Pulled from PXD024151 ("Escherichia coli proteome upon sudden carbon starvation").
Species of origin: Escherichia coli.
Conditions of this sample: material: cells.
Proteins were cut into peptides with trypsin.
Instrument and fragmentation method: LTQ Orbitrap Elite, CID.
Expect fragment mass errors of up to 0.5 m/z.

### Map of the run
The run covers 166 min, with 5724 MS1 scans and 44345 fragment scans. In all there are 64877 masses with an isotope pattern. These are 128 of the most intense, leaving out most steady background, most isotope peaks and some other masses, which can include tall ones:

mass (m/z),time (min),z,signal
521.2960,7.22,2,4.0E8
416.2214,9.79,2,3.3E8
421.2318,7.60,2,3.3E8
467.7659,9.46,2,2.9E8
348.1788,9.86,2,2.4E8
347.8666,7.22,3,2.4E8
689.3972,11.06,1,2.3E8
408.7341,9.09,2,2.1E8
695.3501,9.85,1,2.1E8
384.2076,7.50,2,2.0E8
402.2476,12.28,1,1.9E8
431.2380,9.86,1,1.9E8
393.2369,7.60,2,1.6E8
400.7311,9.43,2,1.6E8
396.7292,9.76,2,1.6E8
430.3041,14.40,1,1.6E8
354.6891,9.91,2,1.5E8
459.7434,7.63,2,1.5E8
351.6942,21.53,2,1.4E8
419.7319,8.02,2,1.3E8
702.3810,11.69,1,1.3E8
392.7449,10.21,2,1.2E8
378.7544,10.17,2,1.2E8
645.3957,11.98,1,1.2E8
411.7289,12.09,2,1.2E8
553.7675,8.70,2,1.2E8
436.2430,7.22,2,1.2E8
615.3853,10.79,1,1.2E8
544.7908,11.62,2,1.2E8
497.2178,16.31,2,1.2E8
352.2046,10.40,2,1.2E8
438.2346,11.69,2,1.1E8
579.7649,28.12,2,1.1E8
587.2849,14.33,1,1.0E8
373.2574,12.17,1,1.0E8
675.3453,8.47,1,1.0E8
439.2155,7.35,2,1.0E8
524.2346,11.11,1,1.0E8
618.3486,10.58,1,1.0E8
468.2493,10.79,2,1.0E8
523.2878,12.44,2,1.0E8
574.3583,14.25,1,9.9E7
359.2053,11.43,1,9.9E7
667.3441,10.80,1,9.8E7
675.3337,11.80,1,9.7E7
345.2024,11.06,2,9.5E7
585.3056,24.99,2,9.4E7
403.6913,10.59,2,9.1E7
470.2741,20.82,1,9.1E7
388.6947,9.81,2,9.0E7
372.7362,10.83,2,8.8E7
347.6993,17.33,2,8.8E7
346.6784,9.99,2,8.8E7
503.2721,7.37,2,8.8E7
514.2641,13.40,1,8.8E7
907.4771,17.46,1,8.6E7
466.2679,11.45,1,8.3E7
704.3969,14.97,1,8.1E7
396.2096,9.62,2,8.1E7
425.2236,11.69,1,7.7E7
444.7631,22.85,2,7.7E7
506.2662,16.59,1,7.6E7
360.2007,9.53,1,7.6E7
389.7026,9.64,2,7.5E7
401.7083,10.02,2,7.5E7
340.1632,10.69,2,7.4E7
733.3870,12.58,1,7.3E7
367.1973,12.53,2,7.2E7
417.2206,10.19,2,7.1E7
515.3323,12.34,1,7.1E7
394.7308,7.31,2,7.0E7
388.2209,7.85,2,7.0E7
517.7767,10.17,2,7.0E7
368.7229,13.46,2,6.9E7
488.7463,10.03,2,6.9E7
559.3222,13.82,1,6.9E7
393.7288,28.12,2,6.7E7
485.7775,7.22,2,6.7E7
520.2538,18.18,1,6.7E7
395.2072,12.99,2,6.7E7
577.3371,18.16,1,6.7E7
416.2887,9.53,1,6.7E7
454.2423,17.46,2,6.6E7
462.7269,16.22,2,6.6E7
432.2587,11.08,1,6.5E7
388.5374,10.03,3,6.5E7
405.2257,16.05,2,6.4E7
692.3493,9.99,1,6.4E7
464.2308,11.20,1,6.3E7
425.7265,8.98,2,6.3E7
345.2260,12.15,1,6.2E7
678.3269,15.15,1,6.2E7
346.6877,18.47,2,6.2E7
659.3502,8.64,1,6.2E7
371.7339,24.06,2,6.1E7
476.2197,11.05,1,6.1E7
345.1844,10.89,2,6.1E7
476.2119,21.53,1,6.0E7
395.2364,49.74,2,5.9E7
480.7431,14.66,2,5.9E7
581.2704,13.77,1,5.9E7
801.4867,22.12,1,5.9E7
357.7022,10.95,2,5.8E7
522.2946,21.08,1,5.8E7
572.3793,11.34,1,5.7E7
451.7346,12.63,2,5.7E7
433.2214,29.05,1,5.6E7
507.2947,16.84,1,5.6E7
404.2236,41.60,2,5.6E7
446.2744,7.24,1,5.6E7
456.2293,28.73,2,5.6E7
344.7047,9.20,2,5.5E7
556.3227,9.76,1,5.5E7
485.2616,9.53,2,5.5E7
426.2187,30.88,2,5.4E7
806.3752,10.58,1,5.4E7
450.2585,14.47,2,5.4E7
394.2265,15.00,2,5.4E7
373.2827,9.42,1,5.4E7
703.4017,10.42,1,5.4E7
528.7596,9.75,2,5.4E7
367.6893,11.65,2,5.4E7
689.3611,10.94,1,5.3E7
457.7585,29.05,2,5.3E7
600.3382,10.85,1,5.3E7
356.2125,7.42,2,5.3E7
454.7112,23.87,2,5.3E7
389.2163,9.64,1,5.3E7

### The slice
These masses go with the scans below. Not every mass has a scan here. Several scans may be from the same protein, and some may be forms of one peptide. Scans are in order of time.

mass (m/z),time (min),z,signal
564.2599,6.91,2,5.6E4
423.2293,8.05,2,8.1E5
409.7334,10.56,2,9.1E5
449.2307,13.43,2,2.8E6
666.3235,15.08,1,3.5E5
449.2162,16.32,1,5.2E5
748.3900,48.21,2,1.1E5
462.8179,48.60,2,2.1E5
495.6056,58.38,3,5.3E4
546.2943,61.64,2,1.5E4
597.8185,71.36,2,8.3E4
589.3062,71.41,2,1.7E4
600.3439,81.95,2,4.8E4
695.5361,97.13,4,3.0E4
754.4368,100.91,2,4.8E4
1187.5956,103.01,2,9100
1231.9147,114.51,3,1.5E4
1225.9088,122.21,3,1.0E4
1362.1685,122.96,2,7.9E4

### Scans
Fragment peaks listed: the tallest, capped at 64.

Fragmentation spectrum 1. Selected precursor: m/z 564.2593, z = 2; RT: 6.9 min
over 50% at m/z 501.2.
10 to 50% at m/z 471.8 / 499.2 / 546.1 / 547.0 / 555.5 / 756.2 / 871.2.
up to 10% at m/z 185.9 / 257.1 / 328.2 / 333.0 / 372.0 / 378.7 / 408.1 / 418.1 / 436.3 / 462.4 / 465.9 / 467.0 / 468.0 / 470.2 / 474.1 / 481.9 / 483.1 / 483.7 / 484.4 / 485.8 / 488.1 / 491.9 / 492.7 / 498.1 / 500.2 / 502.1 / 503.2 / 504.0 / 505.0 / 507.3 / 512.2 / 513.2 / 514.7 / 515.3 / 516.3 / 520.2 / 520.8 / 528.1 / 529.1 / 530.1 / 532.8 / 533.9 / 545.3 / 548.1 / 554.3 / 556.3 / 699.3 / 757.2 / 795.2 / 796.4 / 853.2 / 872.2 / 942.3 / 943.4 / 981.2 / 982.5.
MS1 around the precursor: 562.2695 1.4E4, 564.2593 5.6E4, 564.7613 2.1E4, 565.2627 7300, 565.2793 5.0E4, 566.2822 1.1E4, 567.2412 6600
Match: NAADGTQHGEK
ID confidence: high, 99%
Other contenders: none found
From: Inner membrane protein YbjJ (ybjJ, P75810)
Annotation:
- 185.9: b2
- 257.1: b3
- 333.0: y3
- 372.0: b4
- 378.7: y7++
- 470.2: y4
- 471.8: y9++
- 512.2: b6-H2O
- 756.2: y7
- 757.2: y7 M+1
- 871.2: y8
- 872.2: y8 M+1
- 942.3: y9
- 943.4: y9 M+1

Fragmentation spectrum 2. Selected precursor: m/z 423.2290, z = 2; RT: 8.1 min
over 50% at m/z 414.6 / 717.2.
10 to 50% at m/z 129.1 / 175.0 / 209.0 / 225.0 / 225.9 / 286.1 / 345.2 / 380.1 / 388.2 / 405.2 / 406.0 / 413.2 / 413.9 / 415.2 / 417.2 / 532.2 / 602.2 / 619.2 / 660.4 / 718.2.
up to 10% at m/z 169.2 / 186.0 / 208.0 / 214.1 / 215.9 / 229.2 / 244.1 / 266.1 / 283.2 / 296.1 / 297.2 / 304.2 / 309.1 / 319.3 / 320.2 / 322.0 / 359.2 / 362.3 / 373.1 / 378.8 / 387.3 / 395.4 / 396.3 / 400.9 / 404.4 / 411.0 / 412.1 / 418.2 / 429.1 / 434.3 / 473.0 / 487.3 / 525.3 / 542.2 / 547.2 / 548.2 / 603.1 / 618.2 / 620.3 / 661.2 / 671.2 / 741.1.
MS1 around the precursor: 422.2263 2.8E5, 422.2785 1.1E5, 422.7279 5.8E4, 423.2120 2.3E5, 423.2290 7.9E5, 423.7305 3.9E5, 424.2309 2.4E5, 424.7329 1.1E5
Match: KGQDIER
ID confidence: high, 99%
Other contenders: none found
From: Right origin-binding protein (rob, P0ACI1)
Annotation:
- 175.0: y1
- 186.0: b2
- 286.1: a3 or y2-H2O
- 296.1: b3-H2O
- 304.2: y2
- 412.1: b4-NH3
- 414.6: parent-H2O++
- 417.2: y3
- 418.2: y3 M+1
- 429.1: b4
- 525.3: b5-NH3
- 532.2: y4
- 542.2: b5
- 660.4: y5
- 661.2: y5 M+1
- 671.2: b6
- 717.2: y6
- 718.2: y6 M+1

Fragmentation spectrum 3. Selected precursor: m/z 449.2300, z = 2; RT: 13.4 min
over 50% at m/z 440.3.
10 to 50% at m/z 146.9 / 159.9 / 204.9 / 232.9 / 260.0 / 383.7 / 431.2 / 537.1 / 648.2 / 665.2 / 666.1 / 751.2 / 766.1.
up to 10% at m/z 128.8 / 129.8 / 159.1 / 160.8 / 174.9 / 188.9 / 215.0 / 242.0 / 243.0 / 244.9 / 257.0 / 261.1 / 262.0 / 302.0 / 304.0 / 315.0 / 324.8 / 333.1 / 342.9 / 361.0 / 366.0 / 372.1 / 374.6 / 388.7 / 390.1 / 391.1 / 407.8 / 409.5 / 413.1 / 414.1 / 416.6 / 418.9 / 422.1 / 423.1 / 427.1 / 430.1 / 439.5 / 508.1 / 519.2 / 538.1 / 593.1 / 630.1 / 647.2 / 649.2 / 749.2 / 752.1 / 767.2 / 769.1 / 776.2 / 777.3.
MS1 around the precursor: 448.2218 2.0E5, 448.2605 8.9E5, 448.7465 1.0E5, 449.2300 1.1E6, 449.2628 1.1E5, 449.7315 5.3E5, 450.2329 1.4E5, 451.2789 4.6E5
Match: MTQFKDK
ID confidence: high, 99%
Other contenders: none found
From: Tryptophan--tRNA ligase (trpS, P00954)
Annotation:
- 146.9: y1
- 204.9: a2
- 232.9: b2
- 260.0: y4-H2O++
- 262.0: y2
- 342.9: b3-H2O
- 361.0: b3
- 372.1: y3-H2O
- 383.7: y6++
- 390.1: y3
- 440.3: parent-H2O++
- 508.1: b4
- 519.2: y4-H2O
- 537.1: y4
- 538.1: y4 M+1
- 647.2: y5-H2O
- 648.2: y5-NH3
- 649.2: y5-NH3 M+1
- 665.2: y5
- 666.1: y5 M+1
- 749.2: y6-NH3
- 751.2: b6
- 752.1: b6 M+1
- 766.1: y6
- 767.2: y6 M+1

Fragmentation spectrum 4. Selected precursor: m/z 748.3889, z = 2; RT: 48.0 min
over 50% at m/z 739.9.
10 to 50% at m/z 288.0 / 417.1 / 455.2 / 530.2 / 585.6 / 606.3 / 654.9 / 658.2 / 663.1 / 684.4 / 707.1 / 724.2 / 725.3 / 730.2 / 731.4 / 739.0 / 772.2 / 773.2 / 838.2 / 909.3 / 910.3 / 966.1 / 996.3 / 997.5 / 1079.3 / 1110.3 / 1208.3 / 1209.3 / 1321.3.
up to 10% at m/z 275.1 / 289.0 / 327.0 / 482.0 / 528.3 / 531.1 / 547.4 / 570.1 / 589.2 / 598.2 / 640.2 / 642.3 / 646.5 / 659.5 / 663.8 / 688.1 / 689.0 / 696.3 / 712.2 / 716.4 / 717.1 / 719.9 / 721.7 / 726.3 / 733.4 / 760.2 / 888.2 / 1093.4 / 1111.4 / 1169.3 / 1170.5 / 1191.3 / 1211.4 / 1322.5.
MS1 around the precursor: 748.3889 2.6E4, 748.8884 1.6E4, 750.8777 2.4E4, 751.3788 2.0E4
Match: GLNTNSHNQLEIR
ID confidence: high, 99%
Other contenders: none found
From: Serine endoprotease DegS (degS, P0AEE4)
Annotation:
- 288.0: y2
- 417.1: y3
- 455.2: y7++
- 482.0: b5-H2O
- 530.2: y4
- 531.1: y4 M+1
- 570.1: b6-NH3
- 606.3: y10++
- 640.2: y5-H2O
- 658.2: y5
- 663.1: y11++
- 707.1: b7-NH3
- 719.9: y12++
- 724.2: b7
- 739.0: parent-H2O++
- 772.2: y6
- 773.2: y6 M+1
- 838.2: b8
- 909.3: y7
- 910.3: y7 M+1
- 966.1: b9
- 996.3: y8
- 997.5: y8 M+1
- 1079.3: b10
- 1093.4: y9-NH3
- 1110.3: y9
- 1111.4: y9 M+1
- 1191.3: b11-NH3
- 1208.3: b11
- 1209.3: b11 M+1
- 1211.4: y10
- 1321.3: b12
- 1322.5: b12 M+1

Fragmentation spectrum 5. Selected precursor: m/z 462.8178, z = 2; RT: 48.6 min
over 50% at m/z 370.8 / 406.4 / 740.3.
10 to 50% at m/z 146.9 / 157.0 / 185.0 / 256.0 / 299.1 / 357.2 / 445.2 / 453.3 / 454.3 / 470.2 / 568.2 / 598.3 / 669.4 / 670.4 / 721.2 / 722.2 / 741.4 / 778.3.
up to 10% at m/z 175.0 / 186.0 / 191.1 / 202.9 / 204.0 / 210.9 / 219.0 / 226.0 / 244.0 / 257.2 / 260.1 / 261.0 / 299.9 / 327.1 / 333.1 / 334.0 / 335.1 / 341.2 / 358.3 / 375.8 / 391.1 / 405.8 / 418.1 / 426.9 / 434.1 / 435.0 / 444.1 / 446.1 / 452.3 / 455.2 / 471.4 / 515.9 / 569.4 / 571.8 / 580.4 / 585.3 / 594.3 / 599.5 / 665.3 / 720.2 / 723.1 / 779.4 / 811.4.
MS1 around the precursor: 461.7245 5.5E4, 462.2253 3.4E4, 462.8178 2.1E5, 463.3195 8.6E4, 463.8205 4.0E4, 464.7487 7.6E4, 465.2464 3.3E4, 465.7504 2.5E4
Match: LAAAKLPIK
ID confidence: high, 99%
Other contenders: none found
From: Large ribosomal subunit protein uL16 (rplP, P0ADY9)
Annotation:
- 146.9: y1
- 157.0: a2
- 185.0: b2
- 256.0: b3
- 260.1: y2
- 327.1: b4
- 357.2: y3
- 358.3: y3 M+1
- 370.8: y7++
- 406.4: y8++
- 470.2: y4
- 471.4: y4 M+1
- 568.2: b6
- 569.4: b6 M+1
- 598.3: y5
- 599.5: y5 M+1
- 665.3: b7
- 669.4: y6
- 670.4: y6 M+1
- 740.3: y7
- 741.4: y7 M+1
- 778.3: b8
- 779.4: b8 M+1
- 811.4: y8

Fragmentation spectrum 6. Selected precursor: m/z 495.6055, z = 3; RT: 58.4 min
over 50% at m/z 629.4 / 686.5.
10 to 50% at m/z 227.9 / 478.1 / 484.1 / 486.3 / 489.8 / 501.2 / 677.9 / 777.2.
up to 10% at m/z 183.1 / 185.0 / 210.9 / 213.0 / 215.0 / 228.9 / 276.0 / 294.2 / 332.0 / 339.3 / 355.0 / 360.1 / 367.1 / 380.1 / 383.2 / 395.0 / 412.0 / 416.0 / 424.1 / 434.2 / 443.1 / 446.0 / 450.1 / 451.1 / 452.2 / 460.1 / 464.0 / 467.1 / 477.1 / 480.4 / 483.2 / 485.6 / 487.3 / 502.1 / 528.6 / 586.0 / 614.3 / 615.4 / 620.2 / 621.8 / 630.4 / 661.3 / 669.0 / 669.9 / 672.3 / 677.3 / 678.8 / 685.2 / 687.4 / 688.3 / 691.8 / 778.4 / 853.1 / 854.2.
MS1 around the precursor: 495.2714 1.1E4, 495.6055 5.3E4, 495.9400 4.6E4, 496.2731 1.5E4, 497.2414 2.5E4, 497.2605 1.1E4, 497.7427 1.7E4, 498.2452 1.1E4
Match: INSNEELALPKEK
ID confidence: high, 99%
Other contenders: none found
From: S-ribosylhomocysteine lyase (luxS, Q8X902)
Annotation:
- 227.9: b2
- 276.0: y2
- 489.8: parent-H2O+++
- 501.2: y4
- 502.1: y4 M+1
- 614.3: y5
- 629.4: y11++
- 677.3: y12-H2O++
- 685.2: y6
- 686.5: y12++

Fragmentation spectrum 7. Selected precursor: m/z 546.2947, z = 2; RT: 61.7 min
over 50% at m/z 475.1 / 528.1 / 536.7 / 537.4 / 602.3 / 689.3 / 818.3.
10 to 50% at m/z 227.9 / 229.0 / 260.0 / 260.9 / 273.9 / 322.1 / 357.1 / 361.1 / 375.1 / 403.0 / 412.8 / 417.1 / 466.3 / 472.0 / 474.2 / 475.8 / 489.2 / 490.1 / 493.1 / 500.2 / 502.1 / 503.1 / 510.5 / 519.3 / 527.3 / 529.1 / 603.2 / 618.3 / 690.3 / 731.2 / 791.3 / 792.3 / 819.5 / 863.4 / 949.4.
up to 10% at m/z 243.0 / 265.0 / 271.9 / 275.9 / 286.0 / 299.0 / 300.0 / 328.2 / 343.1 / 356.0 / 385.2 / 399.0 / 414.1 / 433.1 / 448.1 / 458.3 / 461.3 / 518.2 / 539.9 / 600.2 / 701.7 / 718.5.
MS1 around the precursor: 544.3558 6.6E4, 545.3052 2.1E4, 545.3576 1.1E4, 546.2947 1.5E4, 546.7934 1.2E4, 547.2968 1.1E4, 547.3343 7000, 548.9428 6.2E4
Match: AAMESGAITLK
ID confidence: high, 99%
Other contenders: none found
From: Na(+)/H(+) antiporter NhaB (nhaB, P0AFA8)
Annotation:
- 260.0: y2
- 273.9: b3
- 343.1: y3-H2O
- 361.1: y3
- 375.1: a4
- 403.0: b4
- 472.0: b5-H2O
- 474.2: y4
- 475.1: y9++
- 490.1: b5
- 510.5: y10++
- 527.3: y5-H2O
- 537.4: parent-H2O++
- 602.3: y6
- 603.2: y6 M+1
- 689.3: y7
- 690.3: y7 M+1
- 731.2: b8
- 818.3: y8
- 819.5: y8 M+1
- 949.4: y9

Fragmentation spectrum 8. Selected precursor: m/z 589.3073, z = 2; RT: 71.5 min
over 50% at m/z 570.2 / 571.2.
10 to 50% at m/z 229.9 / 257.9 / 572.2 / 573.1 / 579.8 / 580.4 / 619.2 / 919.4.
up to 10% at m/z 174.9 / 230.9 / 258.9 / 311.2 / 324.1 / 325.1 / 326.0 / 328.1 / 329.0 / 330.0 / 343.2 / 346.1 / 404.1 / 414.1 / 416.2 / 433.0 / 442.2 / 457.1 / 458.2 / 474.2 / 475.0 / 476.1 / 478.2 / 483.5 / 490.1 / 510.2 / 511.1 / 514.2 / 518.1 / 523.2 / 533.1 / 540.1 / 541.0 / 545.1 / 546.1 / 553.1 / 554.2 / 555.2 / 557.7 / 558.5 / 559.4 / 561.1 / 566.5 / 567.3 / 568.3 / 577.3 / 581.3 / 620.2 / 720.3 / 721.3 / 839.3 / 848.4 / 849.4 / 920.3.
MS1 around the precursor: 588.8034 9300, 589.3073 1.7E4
Match: (pyro)-QFAQTPALYR
ID confidence: fairly high, 90%
Other contenders: none found
From: Right origin-binding protein (rob, P0ACI1)
Annotation:
- 174.9: y1
- 580.4: parent-H2O++
- 619.2: y5
- 620.2: y5 M+1
- 720.3: y6
- 721.3: y6 M+1
- 848.4: y7
- 849.4: y7 M+1
- 919.4: y8
- 920.3: y8 M+1

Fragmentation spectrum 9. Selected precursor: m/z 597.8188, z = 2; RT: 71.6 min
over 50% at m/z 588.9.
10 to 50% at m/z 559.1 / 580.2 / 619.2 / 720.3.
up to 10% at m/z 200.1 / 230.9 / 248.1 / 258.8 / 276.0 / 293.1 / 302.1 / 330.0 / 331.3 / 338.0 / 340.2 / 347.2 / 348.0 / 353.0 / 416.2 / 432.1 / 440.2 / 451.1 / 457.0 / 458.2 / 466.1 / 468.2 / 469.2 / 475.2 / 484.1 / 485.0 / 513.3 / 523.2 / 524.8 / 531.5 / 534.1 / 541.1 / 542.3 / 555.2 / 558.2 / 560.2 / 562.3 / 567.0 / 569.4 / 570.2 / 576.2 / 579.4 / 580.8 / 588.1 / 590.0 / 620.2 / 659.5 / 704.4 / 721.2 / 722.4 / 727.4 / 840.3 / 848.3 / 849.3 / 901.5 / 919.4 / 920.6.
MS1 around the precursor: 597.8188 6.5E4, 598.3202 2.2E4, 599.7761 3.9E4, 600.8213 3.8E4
Against scan 8, this peptide measures about 17.02 Da heavier. Recurring here: scan 8's y5, y6, y7 and y8.
Match: QFAQTPALYR
ID confidence: high, 99%
Other contenders: none found
From: Right origin-binding protein (rob, P0ACI1)
Annotation:
- 248.1: a2
- 276.0: b2
- 330.0: b3-NH3
- 338.0: y2
- 451.1: y3
- 458.2: b4-NH3
- 559.1: b5-NH3
- 560.2: b5-NH3 M+1
- 576.2: b5
- 588.9: parent-H2O++
- 619.2: y5
- 620.2: y5 M+1
- 720.3: y6
- 721.2: y6 M+1
- 848.3: y7
- 849.3: y7 M+1
- 919.4: y8

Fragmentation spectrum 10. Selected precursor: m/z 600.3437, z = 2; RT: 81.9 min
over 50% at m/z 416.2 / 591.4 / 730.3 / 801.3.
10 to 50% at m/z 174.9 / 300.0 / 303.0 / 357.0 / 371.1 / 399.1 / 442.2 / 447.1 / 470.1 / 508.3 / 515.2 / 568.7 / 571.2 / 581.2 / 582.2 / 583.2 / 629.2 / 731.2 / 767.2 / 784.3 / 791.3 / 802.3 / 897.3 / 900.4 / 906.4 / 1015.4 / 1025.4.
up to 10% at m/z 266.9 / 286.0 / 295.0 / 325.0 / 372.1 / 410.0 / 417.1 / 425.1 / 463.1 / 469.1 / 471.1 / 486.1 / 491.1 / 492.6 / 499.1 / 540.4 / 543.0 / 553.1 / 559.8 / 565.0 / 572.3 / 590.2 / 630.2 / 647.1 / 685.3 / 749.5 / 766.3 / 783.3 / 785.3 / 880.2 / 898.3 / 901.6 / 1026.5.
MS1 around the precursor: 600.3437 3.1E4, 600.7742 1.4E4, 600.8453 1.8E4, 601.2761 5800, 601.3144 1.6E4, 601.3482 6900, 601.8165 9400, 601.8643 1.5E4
Match: ALDVATNVLQR
ID confidence: high, 99%
Other contenders: none found
From: D-allose-binding periplasmic protein (alsB, P39265)
Annotation:
- 174.9: y1
- 286.0: y2-NH3
- 300.0: b3
- 303.0: y2
- 371.1: a4
- 399.1: b4
- 416.2: y3
- 417.1: y3 M+1
- 470.1: b5
- 471.1: b5 M+1
- 508.3: y9++
- 515.2: y4
- 553.1: b6-H2O
- 571.2: b6
- 572.3: b6 M+1
- 591.4: parent-H2O++
- 629.2: y5
- 630.2: y5 M+1
- 685.3: b7
- 730.3: y6
- 731.2: y6 M+1
- 766.3: b8-H2O
- 767.2: b8-NH3
- 783.3: y7-H2O
- 784.3: b8
- 785.3: b8 M+1
- 801.3: y7
- 802.3: y7 M+1
- 880.2: b9-NH3
- 897.3: b9
- 898.3: b9 M+1
- 900.4: y8
- 1015.4: y9
- 1025.4: b10
- 1026.5: b10 M+1

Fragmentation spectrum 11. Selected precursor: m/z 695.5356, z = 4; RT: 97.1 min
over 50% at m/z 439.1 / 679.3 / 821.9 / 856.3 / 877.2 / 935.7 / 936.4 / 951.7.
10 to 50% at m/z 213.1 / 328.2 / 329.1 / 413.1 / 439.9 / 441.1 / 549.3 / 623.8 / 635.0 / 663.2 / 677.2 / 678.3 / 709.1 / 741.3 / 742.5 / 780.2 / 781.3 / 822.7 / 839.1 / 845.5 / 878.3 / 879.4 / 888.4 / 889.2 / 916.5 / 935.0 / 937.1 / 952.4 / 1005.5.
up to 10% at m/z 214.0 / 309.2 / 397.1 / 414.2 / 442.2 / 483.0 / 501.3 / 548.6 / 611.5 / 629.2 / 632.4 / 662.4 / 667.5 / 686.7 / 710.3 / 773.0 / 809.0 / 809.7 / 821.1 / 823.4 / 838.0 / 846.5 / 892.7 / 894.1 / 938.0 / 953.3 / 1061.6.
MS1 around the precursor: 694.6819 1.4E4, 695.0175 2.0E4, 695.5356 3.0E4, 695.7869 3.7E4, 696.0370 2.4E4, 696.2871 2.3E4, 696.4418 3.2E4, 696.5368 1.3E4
Match: no peptide assigned

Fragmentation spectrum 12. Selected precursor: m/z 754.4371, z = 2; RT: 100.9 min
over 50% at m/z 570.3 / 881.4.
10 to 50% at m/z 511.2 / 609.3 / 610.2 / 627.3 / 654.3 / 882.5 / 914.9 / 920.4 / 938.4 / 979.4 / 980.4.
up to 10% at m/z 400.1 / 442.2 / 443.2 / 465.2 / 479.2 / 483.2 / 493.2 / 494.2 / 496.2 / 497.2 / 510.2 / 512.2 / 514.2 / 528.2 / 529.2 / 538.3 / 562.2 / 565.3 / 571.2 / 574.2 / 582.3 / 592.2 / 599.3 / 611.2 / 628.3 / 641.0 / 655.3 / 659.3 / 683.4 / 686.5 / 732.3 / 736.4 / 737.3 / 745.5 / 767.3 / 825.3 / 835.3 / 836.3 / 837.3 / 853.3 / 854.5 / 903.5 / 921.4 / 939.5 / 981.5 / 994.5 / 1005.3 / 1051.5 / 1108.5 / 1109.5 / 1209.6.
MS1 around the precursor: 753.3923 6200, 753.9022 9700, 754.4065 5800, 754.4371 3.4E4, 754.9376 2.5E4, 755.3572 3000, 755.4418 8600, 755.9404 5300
Match: INATGGLPTIPINAR
ID confidence: high, 99%
Other contenders: none found
From: Serine endoprotease DegS (degS, P0AEE4)
Annotation:
- 400.1: b4
- 496.2: b6-H2O
- 497.2: b6-NH3
- 514.2: b6
- 570.3: y5
- 571.2: y5 M+1
- 599.3: a7
- 609.3: b7-H2O
- 610.2: b7-NH3
- 611.2: b7-NH3 M+1
- 627.3: b7
- 628.3: b7 M+1
- 683.4: y6
- 745.5: parent-H2O++
- 767.3: y7-NH3
- 825.3: b9
- 881.4: y8
- 882.5: y8 M+1
- 920.4: b10-H2O
- 938.4: b10
- 939.5: b10 M+1
- 994.5: y9
- 1051.5: y10
- 1108.5: y11
- 1109.5: y11 M+1
- 1209.6: y12

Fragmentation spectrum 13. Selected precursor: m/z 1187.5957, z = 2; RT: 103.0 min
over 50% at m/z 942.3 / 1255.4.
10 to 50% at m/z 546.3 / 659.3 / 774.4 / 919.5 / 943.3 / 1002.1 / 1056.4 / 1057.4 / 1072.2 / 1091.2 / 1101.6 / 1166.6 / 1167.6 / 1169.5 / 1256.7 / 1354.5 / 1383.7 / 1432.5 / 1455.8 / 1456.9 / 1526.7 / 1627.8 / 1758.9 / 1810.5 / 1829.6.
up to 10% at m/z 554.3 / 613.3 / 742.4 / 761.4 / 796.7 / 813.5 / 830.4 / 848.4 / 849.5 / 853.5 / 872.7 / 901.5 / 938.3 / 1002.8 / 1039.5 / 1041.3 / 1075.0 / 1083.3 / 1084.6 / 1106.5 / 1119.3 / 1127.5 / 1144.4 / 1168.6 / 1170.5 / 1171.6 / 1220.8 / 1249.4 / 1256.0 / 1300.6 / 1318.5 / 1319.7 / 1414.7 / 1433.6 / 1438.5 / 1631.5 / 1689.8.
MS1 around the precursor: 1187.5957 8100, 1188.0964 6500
Match: MVEAGQMTATVAQNPADIGATGLK
ID confidence: high, 99%
Other contenders: none found
From: D-allose-binding periplasmic protein (alsB, P39265)
Annotation:
- 546.3: y6
- 659.3: y7
- 774.4: y8
- 830.4: b8-H2O
- 848.4: b8
- 901.5: b9-H2O
- 919.5: b9
- 942.3: y10
- 943.3: y10 M+1
- 1039.5: y11-NH3
- 1056.4: y11
- 1057.4: y11 M+1
- 1101.6: b11-H2O
- 1119.3: b11
- 1166.6: y12-H2O
- 1167.6: y12-NH3
- 1168.6: y12-NH3 M+1
- 1255.4: y13
- 1300.6: b13-H2O
- 1318.5: b13
- 1319.7: b13 M+1
- 1354.5: y14
- 1414.7: b14-H2O
- 1432.5: b14
- 1433.6: b14 M+1
- 1455.8: y15
- 1456.9: y15 M+1
- 1526.7: y16
- 1627.8: y17
- 1758.9: y18

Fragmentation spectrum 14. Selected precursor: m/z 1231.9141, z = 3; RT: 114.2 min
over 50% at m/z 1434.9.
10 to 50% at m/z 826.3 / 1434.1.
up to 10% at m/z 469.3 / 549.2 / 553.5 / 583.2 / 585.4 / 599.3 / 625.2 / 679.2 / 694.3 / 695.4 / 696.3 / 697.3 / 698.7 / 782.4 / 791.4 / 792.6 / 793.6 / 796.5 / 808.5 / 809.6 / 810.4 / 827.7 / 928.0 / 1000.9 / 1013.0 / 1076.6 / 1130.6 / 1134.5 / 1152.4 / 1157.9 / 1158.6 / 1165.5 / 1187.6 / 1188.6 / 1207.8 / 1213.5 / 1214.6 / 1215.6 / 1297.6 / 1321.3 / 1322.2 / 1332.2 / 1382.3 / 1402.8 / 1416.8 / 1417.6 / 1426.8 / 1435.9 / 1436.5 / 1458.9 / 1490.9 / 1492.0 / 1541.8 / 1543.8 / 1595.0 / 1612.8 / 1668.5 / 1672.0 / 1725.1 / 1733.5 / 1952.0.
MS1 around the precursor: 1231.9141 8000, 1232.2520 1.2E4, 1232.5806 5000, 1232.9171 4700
Match: VQDQNQIPELNVYQC(cam)GTYQM(ox)HSLQEAQDIAR at M+1
ID confidence: fairly high, 90%
Other contenders: none found
From: S-ribosylhomocysteine lyase (luxS, Q8X902)
Annotation:
- 696.3: b6-NH3
- 826.3: b7
- 1130.6: y10
- 1165.5: b10
- 1207.8: y20++
- 1213.5: b20++
- 1321.3: y22++
- 1382.3: b23++
- 1434.1: y24++
- 1490.9: y25++
- 1541.8: b13
- 1733.5: y29++

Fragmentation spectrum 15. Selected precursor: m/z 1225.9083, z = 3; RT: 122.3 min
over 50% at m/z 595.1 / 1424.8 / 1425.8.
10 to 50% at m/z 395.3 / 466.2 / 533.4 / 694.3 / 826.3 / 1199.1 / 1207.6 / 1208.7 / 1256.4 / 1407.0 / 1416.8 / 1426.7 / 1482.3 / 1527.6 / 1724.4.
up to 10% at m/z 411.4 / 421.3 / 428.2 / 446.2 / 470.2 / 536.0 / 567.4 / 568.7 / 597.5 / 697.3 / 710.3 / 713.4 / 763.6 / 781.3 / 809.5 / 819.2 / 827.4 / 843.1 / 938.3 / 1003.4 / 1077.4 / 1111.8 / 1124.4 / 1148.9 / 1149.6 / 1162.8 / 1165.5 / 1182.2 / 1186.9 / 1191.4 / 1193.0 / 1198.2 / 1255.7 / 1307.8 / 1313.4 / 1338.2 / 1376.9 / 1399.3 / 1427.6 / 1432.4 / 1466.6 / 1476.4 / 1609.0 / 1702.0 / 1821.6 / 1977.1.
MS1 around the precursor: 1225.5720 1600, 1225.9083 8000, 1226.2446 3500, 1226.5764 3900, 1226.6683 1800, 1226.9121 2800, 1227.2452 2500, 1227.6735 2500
Match: VQDQNQIPELNVYQC(cam)GTYQ(-nh3)M(ox)HSLQEAQDIAR
ID confidence: very low, 10%
Other contenders: VQDQNQIPELNVYQC(cam)GTYQM(ox)HSLQEAQ(-nh3)DIAR, very low, 10%; VQDQNQIPELNVYQC(cam)GTYQM(ox)HSLQ(-nh3)EAQDIAR, very low, 10%
The doubt is over which residue is modified.
From: S-ribosylhomocysteine lyase (luxS, Q8X902), if the peptide is right
Annotation, taking the likeliest candidate:
- 466.2: y8++
- 567.4: b5-H2O
- 597.5: y15+++
- 713.4: b6
- 763.6: y13++
- 809.5: b7-NH3
- 826.3: b7
- 827.4: b7 M+1
- 1149.6: y19++
- 1165.5: b10
- 1193.0: y30+++
- 1199.1: y20++
- 1256.4: y21++
- 1416.8: y24-H2O++
- 1425.8: y24++
- 1482.3: y25++

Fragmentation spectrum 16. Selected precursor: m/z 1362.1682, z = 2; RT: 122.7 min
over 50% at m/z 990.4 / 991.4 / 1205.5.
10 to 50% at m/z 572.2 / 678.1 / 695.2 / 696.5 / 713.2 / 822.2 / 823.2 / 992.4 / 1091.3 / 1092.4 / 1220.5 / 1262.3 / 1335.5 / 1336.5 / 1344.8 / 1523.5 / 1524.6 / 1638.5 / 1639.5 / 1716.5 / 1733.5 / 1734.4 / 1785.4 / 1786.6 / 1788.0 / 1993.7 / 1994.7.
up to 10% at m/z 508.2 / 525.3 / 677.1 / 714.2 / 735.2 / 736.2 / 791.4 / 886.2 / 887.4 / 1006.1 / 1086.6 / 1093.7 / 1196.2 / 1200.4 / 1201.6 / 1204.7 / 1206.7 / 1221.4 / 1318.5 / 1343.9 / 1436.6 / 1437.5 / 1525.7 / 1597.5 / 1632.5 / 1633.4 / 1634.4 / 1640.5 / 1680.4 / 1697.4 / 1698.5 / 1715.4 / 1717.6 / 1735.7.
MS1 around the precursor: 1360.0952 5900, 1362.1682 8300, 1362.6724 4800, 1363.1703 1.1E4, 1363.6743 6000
Match: SLNPLSTPQFDSTDETPASYNLAVR
ID confidence: high, 99%
Other contenders: none found
From: Serine endoprotease DegS (degS, P0AEE4)
Annotation:
- 508.2: b5-NH3
- 525.3: b5
- 572.2: y5
- 695.2: b7-H2O
- 713.2: b7
- 735.2: y6
- 736.2: y6 M+1
- 822.2: y7
- 990.4: y9
- 991.4: y9 M+1
- 1006.1: y18++
- 1091.3: y10
- 1092.4: y10 M+1
- 1200.4: b11
- 1201.6: b11 M+1
- 1205.5: y22++
- 1220.5: y11
- 1221.4: y11 M+1
- 1262.3: y23++
- 1318.5: y24++ or y12-NH3
- 1335.5: y12
- 1436.6: y13
- 1523.5: y14
- 1632.5: b15
- 1638.5: y15
- 1716.5: b16-NH3
- 1717.6: b16-NH3 M+1
- 1733.5: b16
- 1734.4: b16 M+1
- 1785.4: y16
- 1993.7: y18-NH3
- 1994.7: y18-NH3 M+1

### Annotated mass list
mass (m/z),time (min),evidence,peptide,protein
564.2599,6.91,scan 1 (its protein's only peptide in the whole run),NAADGTQHGEK,ybjJ (rests on one peptide)
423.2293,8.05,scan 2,KGQDIER,rob
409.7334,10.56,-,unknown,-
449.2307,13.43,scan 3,MTQFKDK,trpS
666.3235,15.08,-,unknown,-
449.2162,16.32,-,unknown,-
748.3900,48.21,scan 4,GLNTNSHNQLEIR,degS
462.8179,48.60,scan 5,LAAAKLPIK,rplP
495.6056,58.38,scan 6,INSNEELALPKEK,luxS
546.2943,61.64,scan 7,AAMESGAITLK,nhaB
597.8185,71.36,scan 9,QFAQTPALYR,rob
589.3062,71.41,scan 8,(pyro)-QFAQTPALYR,rob
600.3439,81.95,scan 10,ALDVATNVLQR,alsB
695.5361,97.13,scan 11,unknown,-
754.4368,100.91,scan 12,INATGGLPTIPINAR,degS
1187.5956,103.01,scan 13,MVEAGQMTATVAQNPADIGATGLK,alsB
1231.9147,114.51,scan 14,VQDQNQIPELNVYQC(cam)GTYQM(ox)HSLQEAQDIAR at M+1,luxS
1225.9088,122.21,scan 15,VQDQNQIPELNVYQC(cam)GTYQ(-nh3)M(ox)HSLQEAQDIAR (only a guess),"luxS, if the peptide is right"
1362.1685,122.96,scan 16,SLNPLSTPQFDSTDETPASYNLAVR,degS

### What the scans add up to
- Scans 2, 8 and 9: 2 peptides of Right origin-binding protein (rob, P0ACI1). These scans cover residues 95-104 and 257-263 of its 289 residues.
- Scans 4, 12 and 16: 3 peptides of Serine endoprotease DegS (degS, P0AEE4). These scans cover residues 28-52, 65-77 and 132-146 of its 355 residues.
- Scans 6 and 14: 2 peptides of S-ribosylhomocysteine lyase (luxS, Q8X902). These scans cover residues 114-144 and 153-165 of its 171 residues. Scan 15 may belong here too.
- Scans 10 and 13: 2 peptides of D-allose-binding periplasmic protein (alsB, P39265). These scans cover residues 203-213 and 258-281 of its 311 residues.